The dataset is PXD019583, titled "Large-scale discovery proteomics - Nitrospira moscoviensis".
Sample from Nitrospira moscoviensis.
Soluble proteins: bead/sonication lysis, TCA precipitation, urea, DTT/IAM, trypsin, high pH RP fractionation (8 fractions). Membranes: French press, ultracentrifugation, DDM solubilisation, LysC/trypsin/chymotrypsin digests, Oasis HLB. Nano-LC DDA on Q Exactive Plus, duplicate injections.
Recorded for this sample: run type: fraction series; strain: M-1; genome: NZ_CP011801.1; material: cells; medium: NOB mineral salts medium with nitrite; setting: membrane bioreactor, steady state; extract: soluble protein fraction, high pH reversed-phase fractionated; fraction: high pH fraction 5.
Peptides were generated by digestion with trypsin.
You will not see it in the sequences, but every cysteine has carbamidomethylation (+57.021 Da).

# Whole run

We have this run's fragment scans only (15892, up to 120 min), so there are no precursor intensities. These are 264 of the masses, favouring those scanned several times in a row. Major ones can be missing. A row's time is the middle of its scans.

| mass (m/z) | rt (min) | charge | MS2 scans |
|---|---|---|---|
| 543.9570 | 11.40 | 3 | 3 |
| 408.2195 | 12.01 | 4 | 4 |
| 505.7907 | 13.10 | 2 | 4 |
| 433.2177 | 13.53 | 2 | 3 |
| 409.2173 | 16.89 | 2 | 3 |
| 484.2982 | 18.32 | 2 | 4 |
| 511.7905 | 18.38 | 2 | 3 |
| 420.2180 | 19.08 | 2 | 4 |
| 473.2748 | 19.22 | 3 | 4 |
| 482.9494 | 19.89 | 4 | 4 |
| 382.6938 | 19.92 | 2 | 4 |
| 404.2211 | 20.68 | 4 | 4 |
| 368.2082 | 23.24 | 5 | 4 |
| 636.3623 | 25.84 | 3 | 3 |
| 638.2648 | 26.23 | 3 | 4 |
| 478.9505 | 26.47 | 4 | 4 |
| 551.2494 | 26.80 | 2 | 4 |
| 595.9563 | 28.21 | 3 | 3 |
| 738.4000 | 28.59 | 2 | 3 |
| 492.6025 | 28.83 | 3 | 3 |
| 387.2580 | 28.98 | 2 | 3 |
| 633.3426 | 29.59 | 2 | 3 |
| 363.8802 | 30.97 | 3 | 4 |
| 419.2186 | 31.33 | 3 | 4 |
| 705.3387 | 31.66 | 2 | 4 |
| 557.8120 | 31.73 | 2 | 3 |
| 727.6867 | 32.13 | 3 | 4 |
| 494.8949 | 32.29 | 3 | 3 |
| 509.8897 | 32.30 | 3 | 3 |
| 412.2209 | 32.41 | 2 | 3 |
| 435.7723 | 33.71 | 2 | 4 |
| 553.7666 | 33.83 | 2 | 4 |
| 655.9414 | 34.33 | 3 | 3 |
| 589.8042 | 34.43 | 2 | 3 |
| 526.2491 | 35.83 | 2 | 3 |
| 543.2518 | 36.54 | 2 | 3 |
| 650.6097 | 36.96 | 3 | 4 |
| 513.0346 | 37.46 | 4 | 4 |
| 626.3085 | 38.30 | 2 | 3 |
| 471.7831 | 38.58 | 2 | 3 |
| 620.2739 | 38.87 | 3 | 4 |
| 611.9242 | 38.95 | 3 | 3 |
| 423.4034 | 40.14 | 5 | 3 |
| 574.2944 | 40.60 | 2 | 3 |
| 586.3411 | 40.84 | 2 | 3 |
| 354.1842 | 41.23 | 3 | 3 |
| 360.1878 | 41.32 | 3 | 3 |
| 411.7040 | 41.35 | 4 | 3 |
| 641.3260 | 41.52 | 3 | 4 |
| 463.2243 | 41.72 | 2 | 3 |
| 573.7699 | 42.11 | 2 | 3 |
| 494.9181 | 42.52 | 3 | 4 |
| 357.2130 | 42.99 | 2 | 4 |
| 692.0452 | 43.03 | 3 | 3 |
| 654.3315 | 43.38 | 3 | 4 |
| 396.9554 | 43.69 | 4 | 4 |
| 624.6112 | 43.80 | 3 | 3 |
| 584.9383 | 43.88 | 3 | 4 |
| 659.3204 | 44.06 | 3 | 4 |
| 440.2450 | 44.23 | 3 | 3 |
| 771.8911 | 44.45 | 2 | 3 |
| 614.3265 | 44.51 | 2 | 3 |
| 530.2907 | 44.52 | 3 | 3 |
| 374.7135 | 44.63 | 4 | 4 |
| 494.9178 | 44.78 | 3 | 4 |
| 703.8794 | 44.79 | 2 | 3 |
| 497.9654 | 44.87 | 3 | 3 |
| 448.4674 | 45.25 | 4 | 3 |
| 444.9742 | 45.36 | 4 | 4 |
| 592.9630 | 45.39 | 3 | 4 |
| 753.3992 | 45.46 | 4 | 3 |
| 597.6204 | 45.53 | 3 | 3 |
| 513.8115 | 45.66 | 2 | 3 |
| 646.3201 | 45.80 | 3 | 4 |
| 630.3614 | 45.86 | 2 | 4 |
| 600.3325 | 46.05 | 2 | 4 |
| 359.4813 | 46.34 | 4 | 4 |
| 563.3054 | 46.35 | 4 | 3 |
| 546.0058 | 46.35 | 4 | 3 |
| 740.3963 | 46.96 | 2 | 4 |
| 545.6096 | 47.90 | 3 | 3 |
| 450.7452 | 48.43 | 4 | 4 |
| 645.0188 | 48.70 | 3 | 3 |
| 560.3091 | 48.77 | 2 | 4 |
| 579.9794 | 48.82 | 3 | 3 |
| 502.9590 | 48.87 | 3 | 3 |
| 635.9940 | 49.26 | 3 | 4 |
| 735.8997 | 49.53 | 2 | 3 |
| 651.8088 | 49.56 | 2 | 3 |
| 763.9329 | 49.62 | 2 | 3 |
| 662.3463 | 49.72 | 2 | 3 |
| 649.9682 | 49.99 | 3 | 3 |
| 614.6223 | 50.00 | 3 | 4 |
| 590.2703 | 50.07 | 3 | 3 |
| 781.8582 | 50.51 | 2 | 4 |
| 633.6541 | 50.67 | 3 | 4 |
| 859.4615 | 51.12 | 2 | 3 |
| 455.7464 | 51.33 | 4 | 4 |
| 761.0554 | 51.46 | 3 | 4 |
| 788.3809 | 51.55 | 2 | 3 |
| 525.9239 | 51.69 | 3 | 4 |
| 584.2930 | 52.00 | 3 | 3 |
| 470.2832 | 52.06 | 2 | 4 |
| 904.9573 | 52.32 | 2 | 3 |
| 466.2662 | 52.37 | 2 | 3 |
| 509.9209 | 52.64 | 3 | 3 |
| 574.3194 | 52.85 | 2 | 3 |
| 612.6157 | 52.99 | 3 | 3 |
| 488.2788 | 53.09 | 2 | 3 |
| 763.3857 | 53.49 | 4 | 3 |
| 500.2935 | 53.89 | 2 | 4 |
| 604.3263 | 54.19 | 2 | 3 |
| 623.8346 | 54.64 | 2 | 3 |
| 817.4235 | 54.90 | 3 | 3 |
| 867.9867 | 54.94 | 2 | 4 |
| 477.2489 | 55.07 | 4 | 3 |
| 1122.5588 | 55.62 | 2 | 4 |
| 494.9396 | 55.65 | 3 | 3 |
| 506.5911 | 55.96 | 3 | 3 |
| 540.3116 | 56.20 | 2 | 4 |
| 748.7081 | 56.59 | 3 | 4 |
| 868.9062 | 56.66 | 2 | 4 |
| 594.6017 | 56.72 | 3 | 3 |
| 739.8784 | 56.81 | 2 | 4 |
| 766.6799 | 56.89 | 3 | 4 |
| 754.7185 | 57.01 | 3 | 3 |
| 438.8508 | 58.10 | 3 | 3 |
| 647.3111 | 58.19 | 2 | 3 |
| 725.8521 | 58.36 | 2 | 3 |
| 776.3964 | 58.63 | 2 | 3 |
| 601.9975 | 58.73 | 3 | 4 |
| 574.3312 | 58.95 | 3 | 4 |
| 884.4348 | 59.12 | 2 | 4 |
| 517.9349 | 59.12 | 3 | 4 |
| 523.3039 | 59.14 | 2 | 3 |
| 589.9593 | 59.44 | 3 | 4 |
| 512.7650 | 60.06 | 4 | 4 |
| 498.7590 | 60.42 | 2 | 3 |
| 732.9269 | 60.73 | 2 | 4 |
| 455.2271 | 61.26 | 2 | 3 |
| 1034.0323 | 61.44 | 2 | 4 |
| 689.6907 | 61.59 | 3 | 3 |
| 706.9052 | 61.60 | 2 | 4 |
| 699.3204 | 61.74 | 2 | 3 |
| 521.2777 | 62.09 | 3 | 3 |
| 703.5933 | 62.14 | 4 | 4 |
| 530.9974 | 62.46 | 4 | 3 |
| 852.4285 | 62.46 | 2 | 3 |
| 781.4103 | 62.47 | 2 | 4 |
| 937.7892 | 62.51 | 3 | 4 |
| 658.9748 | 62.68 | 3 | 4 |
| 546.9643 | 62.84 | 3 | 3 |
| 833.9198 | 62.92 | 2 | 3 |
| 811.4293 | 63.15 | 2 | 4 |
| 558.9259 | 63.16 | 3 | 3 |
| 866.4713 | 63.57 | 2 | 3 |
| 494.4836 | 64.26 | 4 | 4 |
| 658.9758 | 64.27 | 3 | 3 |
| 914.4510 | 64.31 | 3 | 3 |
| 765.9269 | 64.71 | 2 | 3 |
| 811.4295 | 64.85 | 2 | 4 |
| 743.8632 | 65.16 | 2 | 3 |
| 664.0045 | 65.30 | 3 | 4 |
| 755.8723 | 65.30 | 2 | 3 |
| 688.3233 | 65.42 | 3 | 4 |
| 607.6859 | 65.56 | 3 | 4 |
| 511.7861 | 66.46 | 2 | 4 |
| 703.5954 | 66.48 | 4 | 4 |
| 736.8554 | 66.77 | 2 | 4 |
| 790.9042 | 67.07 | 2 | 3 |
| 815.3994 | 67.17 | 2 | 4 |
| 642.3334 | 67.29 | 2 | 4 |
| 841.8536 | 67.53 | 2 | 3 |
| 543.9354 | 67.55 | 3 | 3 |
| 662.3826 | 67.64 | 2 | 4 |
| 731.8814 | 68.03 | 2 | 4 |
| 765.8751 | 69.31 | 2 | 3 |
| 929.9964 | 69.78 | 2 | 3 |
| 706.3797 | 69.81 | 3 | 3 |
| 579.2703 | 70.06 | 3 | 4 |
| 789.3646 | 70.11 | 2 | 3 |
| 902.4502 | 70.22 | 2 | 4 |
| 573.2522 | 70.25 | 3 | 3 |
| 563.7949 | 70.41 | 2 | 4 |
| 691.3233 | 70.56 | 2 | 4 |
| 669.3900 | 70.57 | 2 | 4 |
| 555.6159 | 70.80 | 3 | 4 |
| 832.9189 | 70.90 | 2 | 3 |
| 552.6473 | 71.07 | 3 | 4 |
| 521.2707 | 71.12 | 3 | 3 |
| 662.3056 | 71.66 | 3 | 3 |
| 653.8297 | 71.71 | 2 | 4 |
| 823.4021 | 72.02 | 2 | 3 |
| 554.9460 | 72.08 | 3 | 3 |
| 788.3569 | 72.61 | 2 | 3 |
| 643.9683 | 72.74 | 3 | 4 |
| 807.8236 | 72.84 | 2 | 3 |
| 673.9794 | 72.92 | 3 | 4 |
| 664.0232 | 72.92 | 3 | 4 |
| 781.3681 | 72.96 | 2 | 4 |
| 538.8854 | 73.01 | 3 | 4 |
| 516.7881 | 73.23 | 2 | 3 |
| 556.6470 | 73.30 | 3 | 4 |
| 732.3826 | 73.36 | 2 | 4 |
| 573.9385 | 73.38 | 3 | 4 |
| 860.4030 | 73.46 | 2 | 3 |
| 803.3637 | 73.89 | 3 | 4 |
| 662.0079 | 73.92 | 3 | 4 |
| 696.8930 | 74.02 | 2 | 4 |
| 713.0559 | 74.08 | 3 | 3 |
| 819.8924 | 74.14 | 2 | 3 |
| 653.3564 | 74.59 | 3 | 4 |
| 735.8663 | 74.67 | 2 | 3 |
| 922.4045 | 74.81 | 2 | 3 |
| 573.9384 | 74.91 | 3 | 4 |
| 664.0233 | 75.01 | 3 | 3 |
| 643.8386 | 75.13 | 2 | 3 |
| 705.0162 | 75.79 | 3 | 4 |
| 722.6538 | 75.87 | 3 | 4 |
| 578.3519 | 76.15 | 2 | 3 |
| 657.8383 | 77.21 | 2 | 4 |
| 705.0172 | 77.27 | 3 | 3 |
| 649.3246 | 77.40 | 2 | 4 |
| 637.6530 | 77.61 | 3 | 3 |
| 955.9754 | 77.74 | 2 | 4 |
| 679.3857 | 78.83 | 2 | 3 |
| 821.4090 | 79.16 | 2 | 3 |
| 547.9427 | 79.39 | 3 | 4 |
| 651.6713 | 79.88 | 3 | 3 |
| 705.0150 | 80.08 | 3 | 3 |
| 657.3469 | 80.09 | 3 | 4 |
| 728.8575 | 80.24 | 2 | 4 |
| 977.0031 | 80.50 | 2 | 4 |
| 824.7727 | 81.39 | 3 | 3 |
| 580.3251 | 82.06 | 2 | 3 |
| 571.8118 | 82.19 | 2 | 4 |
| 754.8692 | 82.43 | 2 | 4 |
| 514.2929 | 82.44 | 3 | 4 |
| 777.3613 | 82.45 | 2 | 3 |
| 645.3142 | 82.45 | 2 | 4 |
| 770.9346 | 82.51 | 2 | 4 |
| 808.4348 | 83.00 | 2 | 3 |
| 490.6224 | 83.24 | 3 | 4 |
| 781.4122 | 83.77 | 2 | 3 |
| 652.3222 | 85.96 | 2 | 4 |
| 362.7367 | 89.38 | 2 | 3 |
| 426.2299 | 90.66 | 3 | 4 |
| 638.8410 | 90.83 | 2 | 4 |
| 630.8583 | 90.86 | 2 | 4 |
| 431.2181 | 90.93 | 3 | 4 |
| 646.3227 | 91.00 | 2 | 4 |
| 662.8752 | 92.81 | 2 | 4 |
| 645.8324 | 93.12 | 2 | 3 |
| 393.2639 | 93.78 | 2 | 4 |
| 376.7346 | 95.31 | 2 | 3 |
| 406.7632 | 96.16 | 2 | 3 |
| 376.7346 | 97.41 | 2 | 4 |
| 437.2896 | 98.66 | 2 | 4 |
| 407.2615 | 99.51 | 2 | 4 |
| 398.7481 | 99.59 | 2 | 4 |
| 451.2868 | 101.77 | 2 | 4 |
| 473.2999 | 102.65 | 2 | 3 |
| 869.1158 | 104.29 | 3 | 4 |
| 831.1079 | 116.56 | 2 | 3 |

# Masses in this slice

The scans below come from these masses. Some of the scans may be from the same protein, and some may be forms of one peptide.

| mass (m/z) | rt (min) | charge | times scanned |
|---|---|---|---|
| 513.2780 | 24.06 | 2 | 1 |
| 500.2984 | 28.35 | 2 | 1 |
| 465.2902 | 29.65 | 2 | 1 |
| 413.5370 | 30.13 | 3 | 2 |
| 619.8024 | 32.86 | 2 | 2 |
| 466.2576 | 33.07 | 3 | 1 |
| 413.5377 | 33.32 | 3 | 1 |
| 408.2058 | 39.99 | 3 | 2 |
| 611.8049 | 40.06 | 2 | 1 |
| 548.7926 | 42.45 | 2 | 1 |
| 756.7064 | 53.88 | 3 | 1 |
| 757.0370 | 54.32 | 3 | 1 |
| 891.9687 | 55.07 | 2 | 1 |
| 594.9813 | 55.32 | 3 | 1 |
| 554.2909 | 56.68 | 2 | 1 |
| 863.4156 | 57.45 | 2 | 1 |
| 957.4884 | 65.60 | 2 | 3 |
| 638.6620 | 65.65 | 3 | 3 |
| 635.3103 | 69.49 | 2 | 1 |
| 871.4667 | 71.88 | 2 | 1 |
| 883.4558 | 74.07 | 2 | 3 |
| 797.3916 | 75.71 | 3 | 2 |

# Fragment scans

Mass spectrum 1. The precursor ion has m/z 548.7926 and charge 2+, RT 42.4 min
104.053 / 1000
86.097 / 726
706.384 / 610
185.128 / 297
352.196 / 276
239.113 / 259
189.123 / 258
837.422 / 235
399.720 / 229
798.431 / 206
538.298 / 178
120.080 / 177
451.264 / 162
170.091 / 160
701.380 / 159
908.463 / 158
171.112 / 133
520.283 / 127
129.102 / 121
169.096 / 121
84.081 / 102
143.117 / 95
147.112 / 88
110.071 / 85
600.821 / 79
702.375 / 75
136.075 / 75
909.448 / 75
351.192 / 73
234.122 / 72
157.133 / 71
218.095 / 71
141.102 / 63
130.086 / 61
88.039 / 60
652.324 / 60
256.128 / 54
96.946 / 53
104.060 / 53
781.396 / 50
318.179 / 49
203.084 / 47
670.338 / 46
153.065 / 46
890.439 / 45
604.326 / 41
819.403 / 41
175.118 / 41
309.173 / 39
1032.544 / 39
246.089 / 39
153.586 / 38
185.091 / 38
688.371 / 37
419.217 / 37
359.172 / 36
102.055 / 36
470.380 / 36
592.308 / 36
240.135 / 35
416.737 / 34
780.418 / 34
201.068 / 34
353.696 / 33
Match: THLVSPAMAVA (prob. 99%)
Source protein: 3-isopropylmalate dehydratase large subunit (leuC, A0A0K2GK01)
Identified fragments: 86.097 -> imm. L/I, 104.053 -> imm. M, 110.071 -> imm. H, 141.102 -> int PA-CO, 169.096 -> int PA, 171.112 -> y2-H2O, 185.091 -> int SP, 189.123 -> y2, 203.084 -> int AM, 239.113 -> b2, 256.128 -> int SPA, 309.173 -> b6-H2O^2, 318.179 -> b6^2, 352.196 -> b3, 353.696 -> b7^2, 419.217 -> b8^2, 451.264 -> b4, 520.283 -> b5-H2O, 538.298 -> b5, 688.371 -> b7-H2O, 706.384 -> b7, 837.422 -> b8, 908.463 -> b9

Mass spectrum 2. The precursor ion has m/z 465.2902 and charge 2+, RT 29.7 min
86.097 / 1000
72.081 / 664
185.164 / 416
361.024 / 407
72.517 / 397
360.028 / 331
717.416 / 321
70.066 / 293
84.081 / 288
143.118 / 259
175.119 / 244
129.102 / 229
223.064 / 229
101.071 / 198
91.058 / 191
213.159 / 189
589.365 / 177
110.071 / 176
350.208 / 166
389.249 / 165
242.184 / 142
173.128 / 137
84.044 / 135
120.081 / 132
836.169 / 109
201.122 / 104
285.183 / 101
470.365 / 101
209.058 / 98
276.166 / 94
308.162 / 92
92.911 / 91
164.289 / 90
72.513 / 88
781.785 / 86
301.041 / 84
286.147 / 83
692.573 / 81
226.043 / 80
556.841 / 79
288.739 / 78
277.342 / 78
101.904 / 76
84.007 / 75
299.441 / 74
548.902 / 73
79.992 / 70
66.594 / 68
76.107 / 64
Match: VLQTVITR (prob. 99%)
Source protein: BFN domain-containing protein (NITMOv2_3708, A0A0K2GGL2)
Identified fragments: 72.081 -> imm. V, 84.044 -> imm. Q-NH3, 86.097 -> imm. L/I, 101.071 -> imm. Q, 175.119 -> y1, 185.164 -> a2, 213.159 -> b2, 276.166 -> y2, 350.208 -> y6-H2O^2, 389.249 -> y3, 589.365 -> y5, 717.416 -> y6

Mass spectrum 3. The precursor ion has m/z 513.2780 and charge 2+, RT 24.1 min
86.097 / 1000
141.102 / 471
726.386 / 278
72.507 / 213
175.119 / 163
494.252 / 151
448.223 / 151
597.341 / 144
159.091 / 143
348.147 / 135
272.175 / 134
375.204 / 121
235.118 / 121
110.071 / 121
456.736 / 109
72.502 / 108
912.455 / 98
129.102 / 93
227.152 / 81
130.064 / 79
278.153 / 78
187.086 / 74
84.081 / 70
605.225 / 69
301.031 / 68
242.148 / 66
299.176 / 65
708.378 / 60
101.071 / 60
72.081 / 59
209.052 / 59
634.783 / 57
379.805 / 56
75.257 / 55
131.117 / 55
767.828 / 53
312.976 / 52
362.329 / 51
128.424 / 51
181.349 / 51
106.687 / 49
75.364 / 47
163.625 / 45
Match: IWESHVVR (prob. 95%)
Source protein: 3-isopropylmalate dehydratase large subunit (leuC, A0A0K2GK01)
Identified fragments: 72.081 -> imm. V, 86.097 -> imm. L/I, 110.071 -> imm. H, 159.091 -> imm. W, 175.119 -> y1, 272.175 -> a2, 299.176 -> y5^2, 448.223 -> y7-NH3^2, 456.736 -> y7^2, 597.341 -> y5, 708.378 -> y6-H2O, 726.386 -> y6, 912.455 -> y7

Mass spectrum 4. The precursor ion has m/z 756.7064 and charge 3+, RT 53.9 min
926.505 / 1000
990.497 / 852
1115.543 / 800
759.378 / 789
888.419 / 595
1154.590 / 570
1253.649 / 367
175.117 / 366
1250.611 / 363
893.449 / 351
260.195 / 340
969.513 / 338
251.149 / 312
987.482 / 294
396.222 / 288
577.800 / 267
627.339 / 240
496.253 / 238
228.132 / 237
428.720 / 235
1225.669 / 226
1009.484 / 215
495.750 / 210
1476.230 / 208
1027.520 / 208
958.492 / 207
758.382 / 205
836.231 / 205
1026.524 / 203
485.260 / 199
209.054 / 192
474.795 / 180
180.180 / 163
Match: ADAIRETMVQYPSGQVM(ox)TVR (prob. 90%)
Source protein: Dienelactone hydrolase-like enzyme (NITMOv2_1414, A0A0K2GA41)
Identified fragments: 175.117 -> y1, 495.750 -> y9^2, 496.253 -> y9^2 13C, 888.419 -> b8, 893.449 -> y8, 926.505 -> y9-CH4SO, 987.482 -> b9, 990.497 -> y9, 1115.543 -> b10
Another precursor seems to contribute: RGEPATFPLGQVIK (2+), giving 260.195 -> y2, 759.378 -> b7, 969.513 -> b9, 1026.524 -> b10, 1154.590 -> b11, 1253.649 -> b12

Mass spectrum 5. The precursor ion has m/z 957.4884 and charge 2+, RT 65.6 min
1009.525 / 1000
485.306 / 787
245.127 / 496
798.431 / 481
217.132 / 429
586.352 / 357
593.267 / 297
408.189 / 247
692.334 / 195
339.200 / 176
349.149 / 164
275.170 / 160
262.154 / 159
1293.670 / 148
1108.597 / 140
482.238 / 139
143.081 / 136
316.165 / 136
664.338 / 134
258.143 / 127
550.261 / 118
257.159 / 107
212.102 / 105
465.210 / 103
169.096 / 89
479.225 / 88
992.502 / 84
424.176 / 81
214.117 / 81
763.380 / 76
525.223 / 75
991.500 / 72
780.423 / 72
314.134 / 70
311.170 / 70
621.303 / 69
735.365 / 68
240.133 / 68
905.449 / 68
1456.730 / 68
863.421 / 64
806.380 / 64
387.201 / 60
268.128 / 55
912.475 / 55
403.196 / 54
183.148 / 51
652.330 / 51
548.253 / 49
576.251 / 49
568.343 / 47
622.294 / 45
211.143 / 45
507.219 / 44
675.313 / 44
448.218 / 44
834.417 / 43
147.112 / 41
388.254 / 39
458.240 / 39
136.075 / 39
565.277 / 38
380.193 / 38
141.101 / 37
Match: AAAPFYGQVPNPDTPLQK (prob. 99%)
Source protein: Dienelactone hydrolase-like enzyme (NITMOv2_1414, A0A0K2GA41)
Identified fragments: 136.075 -> imm. Y, 141.101 -> int AP-CO, 143.081 -> b2, 147.112 -> y1, 169.096 -> int AP, 183.148 -> int PL-CO, 211.143 -> int PL, 212.102 -> int PN, 214.117 -> b3, 217.132 -> int PF-CO, 240.133 -> int AAP, 245.127 -> int PF, 257.159 -> y2-H2O, 258.143 -> y2-NH3, 275.170 -> y2, 311.170 -> b4, 314.134 -> int PDT, 316.165 -> int APF, 339.200 -> int PLQ, 349.149 -> int YGQ, 387.201 -> int AAPF, 388.254 -> y3, 408.189 -> int PFY, 448.218 -> int YGQV, 458.240 -> b5, 465.210 -> int PFYG, 479.225 -> int APFY, 485.306 -> y4, 568.343 -> y5-H2O, 586.352 -> y5, 593.267 -> int PFYGQ, 621.303 -> b6, 652.330 -> int PDTPLQ, 692.334 -> int PFYGQV, 780.423 -> y7-H2O, 798.431 -> y7, 806.380 -> b8, 905.449 -> b9, 912.475 -> y8, 992.502 -> y9-NH3, 1009.525 -> y9, 1108.597 -> y10, 1293.670 -> y12, 1456.730 -> y13

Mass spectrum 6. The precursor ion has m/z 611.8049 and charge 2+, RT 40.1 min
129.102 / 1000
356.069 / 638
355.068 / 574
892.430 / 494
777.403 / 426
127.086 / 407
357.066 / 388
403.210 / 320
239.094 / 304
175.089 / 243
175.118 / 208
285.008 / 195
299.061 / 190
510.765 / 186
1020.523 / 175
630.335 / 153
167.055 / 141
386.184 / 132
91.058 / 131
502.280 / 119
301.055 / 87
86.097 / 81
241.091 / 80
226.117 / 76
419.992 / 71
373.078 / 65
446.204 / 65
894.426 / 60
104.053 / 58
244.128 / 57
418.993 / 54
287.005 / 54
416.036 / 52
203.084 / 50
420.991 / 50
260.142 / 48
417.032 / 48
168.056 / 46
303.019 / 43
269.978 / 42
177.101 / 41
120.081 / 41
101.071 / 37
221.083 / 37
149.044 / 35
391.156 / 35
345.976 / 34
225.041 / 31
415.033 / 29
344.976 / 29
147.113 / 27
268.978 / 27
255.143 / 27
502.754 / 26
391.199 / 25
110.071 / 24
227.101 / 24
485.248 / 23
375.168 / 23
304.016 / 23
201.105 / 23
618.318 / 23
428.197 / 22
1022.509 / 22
Match: AMKDFQVPMR (prob. 99%)
Source protein: DNA-directed RNA polymerase subunit alpha (rpoA, A0A0K2G9L2)
Identified fragments: 101.071 -> imm. Q, 104.053 -> imm. M, 120.081 -> imm. F, 175.089 -> a2, 175.118 -> y1, 203.084 -> b2, 375.168 -> int MKD, 386.184 -> y3-NH3, 391.156 -> int DFQ, 391.199 -> int KDF, 403.210 -> y3, 428.197 -> b4-H2O, 446.204 -> b4, 485.248 -> y4-NH3, 502.280 -> y4, 510.765 -> y8^2, 630.335 -> y5, 777.403 -> y6, 892.430 -> y7, 1020.523 -> y8

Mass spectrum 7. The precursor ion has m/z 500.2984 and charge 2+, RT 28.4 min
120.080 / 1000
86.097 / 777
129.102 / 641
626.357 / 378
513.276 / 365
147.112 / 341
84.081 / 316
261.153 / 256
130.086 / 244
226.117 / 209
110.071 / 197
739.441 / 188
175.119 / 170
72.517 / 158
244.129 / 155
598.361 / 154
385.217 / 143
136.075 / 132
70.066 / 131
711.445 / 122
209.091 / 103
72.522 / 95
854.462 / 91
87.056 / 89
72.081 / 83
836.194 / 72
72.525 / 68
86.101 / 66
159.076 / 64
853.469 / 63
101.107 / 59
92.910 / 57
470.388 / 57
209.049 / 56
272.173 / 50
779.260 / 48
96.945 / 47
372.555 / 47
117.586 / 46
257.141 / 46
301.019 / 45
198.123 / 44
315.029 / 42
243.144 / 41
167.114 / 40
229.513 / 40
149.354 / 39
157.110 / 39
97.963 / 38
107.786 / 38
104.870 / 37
Match: RLDQLLNK (prob. 99%)
Source protein: Uncharacterized protein (NITMOv2_1180, A0A0K2G9G2)
Identified fragments: 84.081 -> imm. K-NH3, 86.097 -> imm. L/I, 87.056 -> imm. N, 101.107 -> imm. K, 129.102 -> y1-H2O, 130.086 -> y1-NH3, 147.112 -> y1, 243.144 -> y2-H2O, 244.129 -> y2-NH3, 257.141 -> b4^2, 261.153 -> y2, 385.217 -> b3, 513.276 -> b4, 598.361 -> a5, 626.357 -> b5, 711.445 -> a6, 739.441 -> b6

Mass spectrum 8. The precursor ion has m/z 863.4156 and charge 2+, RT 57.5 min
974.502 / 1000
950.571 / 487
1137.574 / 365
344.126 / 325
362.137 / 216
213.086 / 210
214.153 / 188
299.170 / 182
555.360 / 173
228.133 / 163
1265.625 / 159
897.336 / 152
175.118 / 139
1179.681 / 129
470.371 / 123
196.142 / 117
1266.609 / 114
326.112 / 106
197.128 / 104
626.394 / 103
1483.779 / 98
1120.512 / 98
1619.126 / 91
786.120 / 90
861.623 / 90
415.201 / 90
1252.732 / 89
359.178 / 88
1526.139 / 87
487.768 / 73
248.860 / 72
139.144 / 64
Match: ETMVQYPSGQVMTVR (prob. 90%)
Source protein: Dienelactone hydrolase-like enzyme (NITMOv2_1414, A0A0K2GA41)
Identified fragments: 175.118 -> y1, 213.086 -> b2-H2O, 228.133 -> int VQ, 344.126 -> b3-H2O, 362.137 -> b3, 974.502 -> y9, 1137.574 -> y10, 1265.625 -> y11

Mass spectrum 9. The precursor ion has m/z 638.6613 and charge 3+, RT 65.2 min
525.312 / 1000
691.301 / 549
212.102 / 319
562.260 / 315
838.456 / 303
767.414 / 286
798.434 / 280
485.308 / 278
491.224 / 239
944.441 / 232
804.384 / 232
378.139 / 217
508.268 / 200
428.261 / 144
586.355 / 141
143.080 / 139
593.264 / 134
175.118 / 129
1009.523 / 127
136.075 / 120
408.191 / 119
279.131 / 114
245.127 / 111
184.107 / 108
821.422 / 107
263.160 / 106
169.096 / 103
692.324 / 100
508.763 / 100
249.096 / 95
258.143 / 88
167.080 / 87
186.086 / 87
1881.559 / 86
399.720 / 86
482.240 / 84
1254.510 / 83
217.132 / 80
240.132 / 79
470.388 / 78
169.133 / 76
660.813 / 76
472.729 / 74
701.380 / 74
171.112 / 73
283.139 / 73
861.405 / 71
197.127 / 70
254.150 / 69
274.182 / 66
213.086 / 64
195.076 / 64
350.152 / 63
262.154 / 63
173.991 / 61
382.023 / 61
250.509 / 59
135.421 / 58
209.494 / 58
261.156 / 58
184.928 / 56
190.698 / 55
Same neutral mass as scan 5, at another charge and at about the same time. Shared peaks include scan 5's b2, y4, y5, y7 and y9.
Match: AAAPFYGQVPNPDTPLQK (prob. 90%)
Source protein: Dienelactone hydrolase-like enzyme (NITMOv2_1414, A0A0K2GA41)
Identified fragments: 136.075 -> imm. Y, 143.080 -> b2, 258.143 -> y2-NH3, 399.720 -> y7^2, 485.308 -> y4, 586.355 -> y5, 701.380 -> y6, 798.434 -> y7, 1009.523 -> y9

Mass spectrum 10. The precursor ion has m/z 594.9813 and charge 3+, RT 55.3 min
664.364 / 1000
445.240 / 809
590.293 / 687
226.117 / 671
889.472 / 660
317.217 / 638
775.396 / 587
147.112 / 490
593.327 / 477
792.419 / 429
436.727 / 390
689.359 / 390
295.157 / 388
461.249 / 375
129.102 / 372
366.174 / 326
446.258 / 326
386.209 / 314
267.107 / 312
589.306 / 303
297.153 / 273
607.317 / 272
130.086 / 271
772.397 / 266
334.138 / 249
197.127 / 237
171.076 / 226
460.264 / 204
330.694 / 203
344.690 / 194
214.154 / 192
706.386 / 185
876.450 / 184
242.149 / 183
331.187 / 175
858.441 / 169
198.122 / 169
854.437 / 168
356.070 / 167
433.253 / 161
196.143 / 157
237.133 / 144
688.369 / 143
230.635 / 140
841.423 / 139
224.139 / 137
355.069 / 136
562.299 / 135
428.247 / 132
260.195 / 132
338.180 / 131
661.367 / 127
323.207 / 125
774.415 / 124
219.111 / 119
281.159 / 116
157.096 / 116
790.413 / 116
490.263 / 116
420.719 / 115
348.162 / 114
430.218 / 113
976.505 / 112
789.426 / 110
Match: QLVHEVTSPQAFEGLK (prob. 99%)
Source protein: 3-isopropylmalate dehydratase large subunit (leuC, A0A0K2GK01)
Identified fragments: 129.102 -> y1-H2O, 130.086 -> y1-NH3, 147.112 -> y1, 198.122 -> int PQ-CO, 214.154 -> a2, 219.111 -> int AF, 224.139 -> b2-H2O, 226.117 -> int PQ, 230.635 -> b4-H2O^2, 237.133 -> int VH, 242.149 -> b2, 260.195 -> y2, 267.107 -> int HE, 295.157 -> b5-H2O^2, 297.153 -> int PQA, 317.217 -> y3, 323.207 -> b3-H2O, 334.138 -> int FEG, 344.690 -> b6-H2O^2, 348.162 -> int VHE-H2O, 366.174 -> int VHE, 428.247 -> y4-H2O, 436.727 -> y8-NH3^2, 445.240 -> y8^2, 446.258 -> y4, 460.264 -> b4-H2O, 461.249 -> b4-NH3, 589.306 -> precursor-NH3^3, 590.293 -> b5-NH3, 593.327 -> y5, 607.317 -> b5, 664.364 -> y6, 688.369 -> b6-H2O, 689.359 -> b6-NH3, 706.386 -> b6, 774.415 -> y7-H2O, 775.396 -> y7-NH3, 789.426 -> b7-H2O, 792.419 -> y7, 876.450 -> b8-H2O, 889.472 -> y8, 976.505 -> y9

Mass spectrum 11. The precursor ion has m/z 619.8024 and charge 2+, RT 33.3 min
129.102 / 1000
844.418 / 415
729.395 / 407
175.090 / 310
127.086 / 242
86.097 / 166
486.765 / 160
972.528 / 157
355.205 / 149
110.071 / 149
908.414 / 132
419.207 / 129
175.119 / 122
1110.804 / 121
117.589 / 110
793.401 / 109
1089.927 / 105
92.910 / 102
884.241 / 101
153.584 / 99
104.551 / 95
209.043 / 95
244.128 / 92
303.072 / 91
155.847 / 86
Against scan 6, the neutral mass is about 16.00 Da heavier. Recurring here: that scan's y1. Moved by the same mass: scan 6's y3 to 419.207, y6 to 793.401, y7 to 908.414.
Match: AMKDFQVPM(ox)R (prob. 90%)
Source protein: DNA-directed RNA polymerase subunit alpha (rpoA, A0A0K2G9L2)
Identified fragments: 175.090 -> a2, 175.119 -> y1, 419.207 -> y3, 793.401 -> y6, 908.414 -> y7, 972.528 -> y8-CH4SO

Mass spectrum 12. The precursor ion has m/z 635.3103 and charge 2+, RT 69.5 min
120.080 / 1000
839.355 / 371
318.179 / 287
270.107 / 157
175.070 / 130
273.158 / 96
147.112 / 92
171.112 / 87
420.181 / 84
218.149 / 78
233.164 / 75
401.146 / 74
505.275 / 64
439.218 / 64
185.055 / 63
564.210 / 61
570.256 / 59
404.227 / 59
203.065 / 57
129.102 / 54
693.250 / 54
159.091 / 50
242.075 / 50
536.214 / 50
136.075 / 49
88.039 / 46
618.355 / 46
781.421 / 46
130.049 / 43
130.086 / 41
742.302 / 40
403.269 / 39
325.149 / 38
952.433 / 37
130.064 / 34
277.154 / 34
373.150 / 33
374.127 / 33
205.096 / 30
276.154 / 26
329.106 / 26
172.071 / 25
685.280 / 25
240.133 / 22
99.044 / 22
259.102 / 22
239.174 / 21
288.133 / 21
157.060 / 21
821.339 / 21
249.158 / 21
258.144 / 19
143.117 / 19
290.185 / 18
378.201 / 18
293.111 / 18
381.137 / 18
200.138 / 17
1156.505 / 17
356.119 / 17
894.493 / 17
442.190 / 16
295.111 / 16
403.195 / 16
Match: LGFLPGDMYEK (prob. 99%)
Source protein: PhoH-like protein (ybeZ, A0A0K2GJL4)
Identified fragments: 88.039 -> imm. D, 120.080 -> imm. F, 129.102 -> y1-H2O, 130.086 -> y1-NH3, 136.075 -> imm. Y, 143.117 -> a2, 147.112 -> y1, 171.112 -> b2, 205.096 -> int GF, 258.144 -> y2-H2O, 270.107 -> int PGD, 276.154 -> y2, 290.185 -> a3, 293.111 -> int YE, 295.111 -> int MY, 318.179 -> b3, 401.146 -> int PGDM, 420.181 -> y7^2, 439.218 -> y3, 564.210 -> int PGDMY, 570.256 -> y4, 685.280 -> y5, 693.250 -> int PGDMYE, 742.302 -> y6, 821.339 -> y7-H2O, 839.355 -> y7, 952.433 -> y8

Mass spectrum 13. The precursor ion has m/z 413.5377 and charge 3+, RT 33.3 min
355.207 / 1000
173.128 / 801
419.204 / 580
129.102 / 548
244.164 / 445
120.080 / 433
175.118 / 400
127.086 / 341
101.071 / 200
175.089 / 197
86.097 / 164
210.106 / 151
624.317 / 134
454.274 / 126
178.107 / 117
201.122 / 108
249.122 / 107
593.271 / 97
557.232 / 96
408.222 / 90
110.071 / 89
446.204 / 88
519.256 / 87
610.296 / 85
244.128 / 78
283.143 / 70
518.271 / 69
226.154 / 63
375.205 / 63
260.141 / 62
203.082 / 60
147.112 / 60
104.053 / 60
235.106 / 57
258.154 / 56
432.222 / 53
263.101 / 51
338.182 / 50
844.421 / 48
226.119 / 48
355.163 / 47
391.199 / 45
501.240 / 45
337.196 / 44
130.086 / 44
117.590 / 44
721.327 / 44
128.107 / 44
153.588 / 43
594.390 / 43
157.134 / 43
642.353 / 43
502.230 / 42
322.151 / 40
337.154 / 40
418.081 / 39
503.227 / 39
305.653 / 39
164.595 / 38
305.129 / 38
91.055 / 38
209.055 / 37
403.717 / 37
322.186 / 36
Relative to scan 6, this peptide measures about 16.00 Da heavier. The peaks in common include that scan's b2, b4 and y1. Shifted by that mass: that scan's y3 to 419.204, y4 to 518.271.
Match: AMKDFQVPM(ox)R (prob. 99%)
Source protein: DNA-directed RNA polymerase subunit alpha (rpoA, A0A0K2G9L2)
Identified fragments: 101.071 -> imm. Q, 104.053 -> imm. M, 120.080 -> imm. F, 175.089 -> a2, 175.118 -> y1, 178.107 -> y3-CH4SO^2, 203.082 -> b2, 210.106 -> y3^2, 258.154 -> y2-CH4SO, 305.129 -> y2-NH3, 322.151 -> y2, 355.207 -> y3-CH4SO, 419.204 -> y3, 446.204 -> b4, 454.274 -> y4-CH4SO, 501.240 -> y4-NH3, 518.271 -> y4, 519.256 -> int KDFQ, 593.271 -> b5, 721.327 -> b6, 844.421 -> y7-CH4SO

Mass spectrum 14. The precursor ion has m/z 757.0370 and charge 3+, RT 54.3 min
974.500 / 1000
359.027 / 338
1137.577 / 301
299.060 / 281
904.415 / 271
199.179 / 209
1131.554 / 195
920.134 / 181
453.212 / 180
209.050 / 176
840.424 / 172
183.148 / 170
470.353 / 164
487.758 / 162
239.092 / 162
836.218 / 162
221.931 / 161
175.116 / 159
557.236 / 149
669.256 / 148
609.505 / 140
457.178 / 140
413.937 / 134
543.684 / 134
Match: ADAIRETM(ox)VQYPSGQVMTVR via the M+1 peak (prob. 60%) or something unlisted (prob. 40%)
Source protein: Dienelactone hydrolase-like enzyme (NITMOv2_1414, A0A0K2GA41), if the peptide is right
Identified fragments: 175.116 -> y1, 487.758 -> y9^2, 840.424 -> b8-CH4SO, 904.415 -> b8, 974.500 -> y9, 1131.554 -> b10, 1137.577 -> y10

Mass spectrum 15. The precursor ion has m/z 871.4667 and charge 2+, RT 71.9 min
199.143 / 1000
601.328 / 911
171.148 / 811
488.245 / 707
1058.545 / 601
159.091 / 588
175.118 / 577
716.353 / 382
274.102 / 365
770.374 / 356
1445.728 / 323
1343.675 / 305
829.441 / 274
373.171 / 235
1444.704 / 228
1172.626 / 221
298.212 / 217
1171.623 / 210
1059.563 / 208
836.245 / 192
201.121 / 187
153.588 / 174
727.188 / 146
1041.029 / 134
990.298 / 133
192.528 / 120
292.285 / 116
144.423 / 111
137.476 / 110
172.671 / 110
Match: VVVTGDITQIDLPTDR (prob. 99%)
Source protein: PhoH-like protein (ybeZ, A0A0K2GJL4)
Identified fragments: 171.148 -> a2, 175.118 -> y1, 199.143 -> b2, 201.121 -> int VT, 274.102 -> int TGD, 298.212 -> b3, 373.171 -> int VTGD, 488.245 -> y4, 601.328 -> y5, 716.353 -> y6, 829.441 -> y7, 1058.545 -> y9, 1171.623 -> y10, 1172.626 -> y10 13C, 1343.675 -> y12

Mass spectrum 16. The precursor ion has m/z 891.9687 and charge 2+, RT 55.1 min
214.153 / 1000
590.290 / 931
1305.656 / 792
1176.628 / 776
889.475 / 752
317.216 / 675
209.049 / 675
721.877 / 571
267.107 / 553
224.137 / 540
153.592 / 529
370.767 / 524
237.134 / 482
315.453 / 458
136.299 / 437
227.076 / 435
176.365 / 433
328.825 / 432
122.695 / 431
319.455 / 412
Match: QLVHEVTSPQAFEGLK (prob. 90%)
Source protein: 3-isopropylmalate dehydratase large subunit (leuC, A0A0K2GK01)
Identified fragments: 214.153 -> a2, 224.137 -> b2-H2O, 237.134 -> int VH, 267.107 -> int HE, 317.216 -> y3, 590.290 -> b5-NH3, 721.877 -> y13^2, 889.475 -> y8, 1176.628 -> y11, 1305.656 -> y12

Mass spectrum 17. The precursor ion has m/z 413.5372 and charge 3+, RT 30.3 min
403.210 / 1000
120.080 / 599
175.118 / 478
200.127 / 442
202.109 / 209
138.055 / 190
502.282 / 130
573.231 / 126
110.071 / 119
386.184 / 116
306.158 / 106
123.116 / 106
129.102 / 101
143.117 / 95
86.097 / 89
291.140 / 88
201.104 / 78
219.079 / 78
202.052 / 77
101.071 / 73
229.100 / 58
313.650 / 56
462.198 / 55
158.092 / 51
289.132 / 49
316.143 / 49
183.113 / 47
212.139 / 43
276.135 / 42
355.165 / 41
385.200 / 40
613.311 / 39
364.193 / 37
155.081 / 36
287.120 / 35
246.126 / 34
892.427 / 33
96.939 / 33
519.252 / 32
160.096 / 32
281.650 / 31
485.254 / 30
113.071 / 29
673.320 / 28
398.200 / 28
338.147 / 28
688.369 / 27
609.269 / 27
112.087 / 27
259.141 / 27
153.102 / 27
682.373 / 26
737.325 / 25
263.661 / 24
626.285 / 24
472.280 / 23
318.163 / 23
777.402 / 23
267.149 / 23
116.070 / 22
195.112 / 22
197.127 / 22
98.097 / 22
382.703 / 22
Relative to scan 6, this peptide measures about 15.99 Da heavier. The peaks in common include that scan's y1, y3, y4, y6 and y7. Shifted by that mass: that scan's b2 to 219.079, b4 to 462.198.
Match: AM(ox)KDFQVPMR (prob. 99%)
Source protein: DNA-directed RNA polymerase subunit alpha (rpoA, A0A0K2G9L2)
Identified fragments: 101.071 -> imm. Q, 112.087 -> imm. R-NH3, 120.080 -> imm. F, 155.081 -> b2-CH4SO, 158.092 -> y1-NH3, 175.118 -> y1, 197.127 -> int VP, 201.104 -> int PM-CO, 202.109 -> y3^2, 219.079 -> b2, 229.100 -> int PM, 276.135 -> int M(ox)K, 289.132 -> y2-NH3, 306.158 -> y2, 385.200 -> y3-H2O, 386.184 -> y3-NH3, 398.200 -> b4-CH4SO, 403.210 -> y3, 462.198 -> b4, 485.254 -> y4-NH3, 502.282 -> y4, 519.252 -> int KDFQ, 609.269 -> b5, 613.311 -> y5-NH3, 737.325 -> b6, 777.402 -> y6, 892.427 -> y7

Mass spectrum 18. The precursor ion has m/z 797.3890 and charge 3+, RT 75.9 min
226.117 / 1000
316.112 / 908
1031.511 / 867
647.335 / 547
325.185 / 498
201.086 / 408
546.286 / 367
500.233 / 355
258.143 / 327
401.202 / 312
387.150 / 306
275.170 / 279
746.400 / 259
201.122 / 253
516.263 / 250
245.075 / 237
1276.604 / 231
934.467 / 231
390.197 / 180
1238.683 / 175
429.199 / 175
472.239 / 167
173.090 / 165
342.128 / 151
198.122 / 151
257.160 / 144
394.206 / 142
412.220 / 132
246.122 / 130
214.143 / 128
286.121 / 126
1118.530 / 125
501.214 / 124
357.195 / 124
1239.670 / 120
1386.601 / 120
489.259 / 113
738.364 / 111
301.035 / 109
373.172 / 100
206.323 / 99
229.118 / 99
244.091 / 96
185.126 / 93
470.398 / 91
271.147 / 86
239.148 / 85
Match: AEDIAPQVSW(ox)GTSPGMVTGVDQK via the M+1 peak (prob. 85%) or something unlisted (prob. 15%)
Source protein: 3-isopropylmalate dehydratase large subunit (leuC, A0A0K2GK01)
Identified fragments: 173.090 -> a2, 185.126 -> int IA, 198.122 -> int PQ-CO, 201.086 -> b2, 201.122 -> int VT, 226.117 -> int PQ, 229.118 -> int DI, 244.091 -> int DQ, 245.075 -> int ED, 257.160 -> y2-H2O, 258.143 -> y2-NH3, 275.170 -> y2, 286.121 -> int PGM, 316.112 -> b3, 325.185 -> int PQV, 373.172 -> y3-NH3, 390.197 -> y3, 401.202 -> a4, 412.220 -> int PQVS, 429.199 -> b4, 472.239 -> y4-NH3, 489.259 -> y4, 500.233 -> b5, 516.263 -> y10^2, 546.286 -> y5, 647.335 -> y6, 746.400 -> y7, 934.467 -> y9, 1031.511 -> y10, 1118.530 -> y11, 1276.604 -> y13

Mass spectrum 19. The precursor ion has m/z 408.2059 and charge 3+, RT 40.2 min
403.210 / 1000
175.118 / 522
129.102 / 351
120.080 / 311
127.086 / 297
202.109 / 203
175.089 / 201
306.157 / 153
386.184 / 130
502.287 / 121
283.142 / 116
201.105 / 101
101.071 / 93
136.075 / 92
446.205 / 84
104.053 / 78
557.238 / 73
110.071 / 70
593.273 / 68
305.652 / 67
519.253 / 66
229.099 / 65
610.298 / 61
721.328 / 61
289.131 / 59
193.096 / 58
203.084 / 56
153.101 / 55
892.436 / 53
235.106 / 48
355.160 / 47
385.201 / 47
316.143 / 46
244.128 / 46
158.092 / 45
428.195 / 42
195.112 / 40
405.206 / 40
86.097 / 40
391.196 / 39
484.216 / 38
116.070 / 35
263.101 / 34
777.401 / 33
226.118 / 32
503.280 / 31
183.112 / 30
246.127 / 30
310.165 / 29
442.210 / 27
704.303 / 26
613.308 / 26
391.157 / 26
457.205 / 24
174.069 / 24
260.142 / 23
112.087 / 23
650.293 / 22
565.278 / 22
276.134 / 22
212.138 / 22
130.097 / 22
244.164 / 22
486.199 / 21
The same neutral mass as scan 6, in a different charge state and at about the same time. The peaks in common include that scan's b2, b4, y1, y3, y6 and y7.
Match: AMKDFQVPMR (prob. 99%)
Source protein: DNA-directed RNA polymerase subunit alpha (rpoA, A0A0K2G9L2)
Identified fragments: 101.071 -> imm. Q, 104.053 -> imm. M, 112.087 -> imm. R-NH3, 120.080 -> imm. F, 158.092 -> y1-NH3, 175.089 -> a2, 175.118 -> y1, 201.105 -> int PM-CO, 202.109 -> y3^2, 203.084 -> b2, 229.099 -> int PM, 235.106 -> int DF-CO, 244.128 -> int KD, 260.142 -> int MK, 263.101 -> int DF, 276.134 -> int FQ, 289.131 -> y2-NH3, 306.157 -> y2, 385.201 -> y3-H2O, 386.184 -> y3-NH3, 391.157 -> int DFQ, 391.196 -> int KDF, 403.210 -> y3, 428.195 -> b4-H2O, 446.205 -> b4, 519.253 -> int KDFQ, 565.278 -> a5, 593.273 -> b5, 613.308 -> y5-NH3, 704.303 -> b6-NH3, 721.328 -> b6, 777.401 -> y6, 892.436 -> y7

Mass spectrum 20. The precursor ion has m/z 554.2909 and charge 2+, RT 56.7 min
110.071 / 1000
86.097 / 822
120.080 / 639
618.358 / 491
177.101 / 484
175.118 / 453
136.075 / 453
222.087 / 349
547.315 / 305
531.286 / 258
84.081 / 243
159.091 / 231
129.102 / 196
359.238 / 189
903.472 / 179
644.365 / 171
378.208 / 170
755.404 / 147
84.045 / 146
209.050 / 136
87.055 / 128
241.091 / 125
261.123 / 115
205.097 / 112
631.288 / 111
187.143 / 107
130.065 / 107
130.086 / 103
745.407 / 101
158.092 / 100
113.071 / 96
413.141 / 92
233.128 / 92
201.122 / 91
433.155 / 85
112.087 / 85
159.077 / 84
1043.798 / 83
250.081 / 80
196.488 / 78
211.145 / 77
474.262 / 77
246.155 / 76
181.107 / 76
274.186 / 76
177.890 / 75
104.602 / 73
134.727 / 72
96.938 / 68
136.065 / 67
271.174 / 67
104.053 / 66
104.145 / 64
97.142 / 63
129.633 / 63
Match: GFGTTIGN(deam)ALR (prob. 99%)
Source protein: DNA-directed RNA polymerase subunit alpha (rpoA, A0A0K2G9L2)
Identified fragments: 86.097 -> imm. L/I, 112.087 -> imm. R-NH3, 120.080 -> imm. F, 158.092 -> y1-NH3, 175.118 -> y1, 177.101 -> a2, 205.097 -> b2, 271.174 -> y2-NH3, 359.238 -> y3, 474.262 -> y4, 531.286 -> y5, 644.365 -> y6, 745.407 -> y7, 903.472 -> y9

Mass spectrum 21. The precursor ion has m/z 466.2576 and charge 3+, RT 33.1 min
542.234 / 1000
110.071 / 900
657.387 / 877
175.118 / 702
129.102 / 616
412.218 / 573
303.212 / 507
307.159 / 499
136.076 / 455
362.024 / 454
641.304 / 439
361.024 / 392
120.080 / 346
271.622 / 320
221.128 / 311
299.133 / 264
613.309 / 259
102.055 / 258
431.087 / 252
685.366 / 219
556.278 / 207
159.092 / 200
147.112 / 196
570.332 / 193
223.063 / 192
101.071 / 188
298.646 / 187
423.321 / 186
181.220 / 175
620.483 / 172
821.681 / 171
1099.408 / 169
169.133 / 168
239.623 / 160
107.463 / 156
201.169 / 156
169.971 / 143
Match: SVHAM(ox)VVPGSGLVK (prob. 90%)
Source protein: 3-isopropylmalate dehydratase large subunit (leuC, A0A0K2GK01)
Identified fragments: 110.071 -> imm. H, 129.102 -> y1-H2O, 147.112 -> y1, 271.622 -> b5^2, 299.133 -> int PGSG, 412.218 -> int PGSGL, 542.234 -> b5, 613.309 -> a6, 641.304 -> b6, 657.387 -> y7

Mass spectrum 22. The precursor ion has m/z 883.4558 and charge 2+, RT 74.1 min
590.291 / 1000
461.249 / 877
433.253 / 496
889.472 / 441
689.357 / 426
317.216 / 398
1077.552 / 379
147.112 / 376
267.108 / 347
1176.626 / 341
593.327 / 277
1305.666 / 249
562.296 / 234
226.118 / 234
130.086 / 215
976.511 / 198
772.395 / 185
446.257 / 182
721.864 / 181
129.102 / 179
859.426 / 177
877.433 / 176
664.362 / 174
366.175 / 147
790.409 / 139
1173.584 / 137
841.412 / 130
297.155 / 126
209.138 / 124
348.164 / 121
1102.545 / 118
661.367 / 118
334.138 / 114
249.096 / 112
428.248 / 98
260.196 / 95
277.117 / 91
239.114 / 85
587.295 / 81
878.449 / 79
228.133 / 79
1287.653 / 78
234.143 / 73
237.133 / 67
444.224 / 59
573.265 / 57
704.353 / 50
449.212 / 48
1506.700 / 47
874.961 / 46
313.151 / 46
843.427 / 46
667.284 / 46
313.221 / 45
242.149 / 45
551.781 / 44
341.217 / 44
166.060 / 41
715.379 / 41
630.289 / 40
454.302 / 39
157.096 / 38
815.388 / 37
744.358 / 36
Compared with scan 10, this peptide measures about 17.03 Da lighter. The peaks in common include that scan's y1, y2, y3, y4, y5, y6, y8 and y9. Moved by the same mass: scan 10's b5 to 590.291, b6 to 689.357.
Match: (pyro)-QLVHEVTSPQAFEGLK (prob. 99%)
Source protein: 3-isopropylmalate dehydratase large subunit (leuC, A0A0K2GK01)
Identified fragments: 129.102 -> y1-H2O, 130.086 -> y1-NH3, 147.112 -> y1, 209.138 -> int VH-CO, 226.118 -> int PQ, 237.133 -> int VH, 239.114 -> int HE-CO, 249.096 -> int HE-H2O, 260.196 -> y2, 267.108 -> int HE, 277.117 -> int FE, 297.155 -> int PQA, 313.151 -> int SPQ, 317.216 -> y3, 334.138 -> int FEG, 348.164 -> int VHE-H2O, 366.175 -> int VHE, 428.248 -> y4-H2O, 433.253 -> a4, 444.224 -> b4-NH3, 446.257 -> y4, 461.249 -> b4, 551.781 -> b10^2, 562.296 -> a5, 573.265 -> b5-NH3, 587.295 -> b11^2, 590.291 -> b5, 593.327 -> y5, 630.289 -> int PQAFEG, 661.367 -> a6, 664.362 -> y6, 689.357 -> b6, 721.864 -> y13^2, 772.395 -> b7-H2O, 790.409 -> b7, 859.426 -> b8-H2O, 877.433 -> b8, 889.472 -> y8, 976.511 -> y9, 1077.552 -> y10, 1102.545 -> b10, 1173.584 -> b11, 1176.626 -> y11, 1287.653 -> y12-H2O, 1305.666 -> y12, 1506.700 -> b14

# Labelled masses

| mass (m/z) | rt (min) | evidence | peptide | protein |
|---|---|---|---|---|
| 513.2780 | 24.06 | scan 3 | IWESHVVR | leuC |
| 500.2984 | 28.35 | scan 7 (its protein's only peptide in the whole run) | RLDQLLNK | Uncharacterized protein (A0A0K2G9G2) (rests on one peptide) |
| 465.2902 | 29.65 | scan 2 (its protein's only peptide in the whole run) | VLQTVITR | BFN domain-containing protein (A0A0K2GGL2) (rests on one peptide) |
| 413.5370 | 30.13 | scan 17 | AM(ox)KDFQVPMR | rpoA |
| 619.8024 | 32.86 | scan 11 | AMKDFQVPM(ox)R | rpoA |
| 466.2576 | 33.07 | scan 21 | SVHAM(ox)VVPGSGLVK | leuC |
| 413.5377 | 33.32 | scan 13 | AMKDFQVPM(ox)R | rpoA |
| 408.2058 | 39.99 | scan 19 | AMKDFQVPMR | rpoA |
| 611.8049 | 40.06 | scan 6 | AMKDFQVPMR | rpoA |
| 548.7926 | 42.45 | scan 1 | THLVSPAMAVA | leuC |
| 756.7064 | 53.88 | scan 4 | ADAIRETMVQYPSGQVM(ox)TVR | Dienelactone hydrolase-like enzyme (A0A0K2GA41) |
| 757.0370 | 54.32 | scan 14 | ADAIRETM(ox)VQYPSGQVMTVR via the M+1 peak (uncertain) | Dienelactone hydrolase-like enzyme (A0A0K2GA41), if the peptide is right |
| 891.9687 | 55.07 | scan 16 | QLVHEVTSPQAFEGLK | leuC |
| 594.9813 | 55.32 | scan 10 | QLVHEVTSPQAFEGLK | leuC |
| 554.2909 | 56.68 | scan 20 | GFGTTIGN(deam)ALR | rpoA |
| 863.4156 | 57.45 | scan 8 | ETMVQYPSGQVMTVR | Dienelactone hydrolase-like enzyme (A0A0K2GA41) |
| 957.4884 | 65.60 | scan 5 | AAAPFYGQVPNPDTPLQK | Dienelactone hydrolase-like enzyme (A0A0K2GA41) |
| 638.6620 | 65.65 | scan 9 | AAAPFYGQVPNPDTPLQK | Dienelactone hydrolase-like enzyme (A0A0K2GA41) |
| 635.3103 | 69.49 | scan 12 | LGFLPGDMYEK | ybeZ |
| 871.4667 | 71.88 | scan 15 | VVVTGDITQIDLPTDR | ybeZ |
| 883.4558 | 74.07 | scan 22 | (pyro)-QLVHEVTSPQAFEGLK | leuC |
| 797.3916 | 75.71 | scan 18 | AEDIAPQVSW(ox)GTSPGMVTGVDQK via the M+1 peak | leuC |

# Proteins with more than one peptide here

- Scans 1, 3, 10, 16, 18, 21 and 22: 5 peptides of 3-isopropylmalate dehydratase large subunit (leuC, A0A0K2GK01). These scans cover residues 10-17, 31-46, 282-304, 371-384 and 443-453 of its 467 residues.
- Scans 4, 5, 8 and 9: 3 peptides of Dienelactone hydrolase-like enzyme (NITMOv2_1414, A0A0K2GA41). These scans cover residues 2-21 and 141-158 of its 235 residues. Scan 14 may belong here too.
- Scans 6, 11, 13, 17, 19 and 20: 2 peptides of DNA-directed RNA polymerase subunit alpha (rpoA, A0A0K2G9L2). These scans cover residues 4-13 and 36-46 of its 332 residues.
- Scans 12 and 15: 2 peptides of PhoH-like protein (ybeZ, A0A0K2GJL4). These scans cover residues 177-187 and 261-276 of its 359 residues.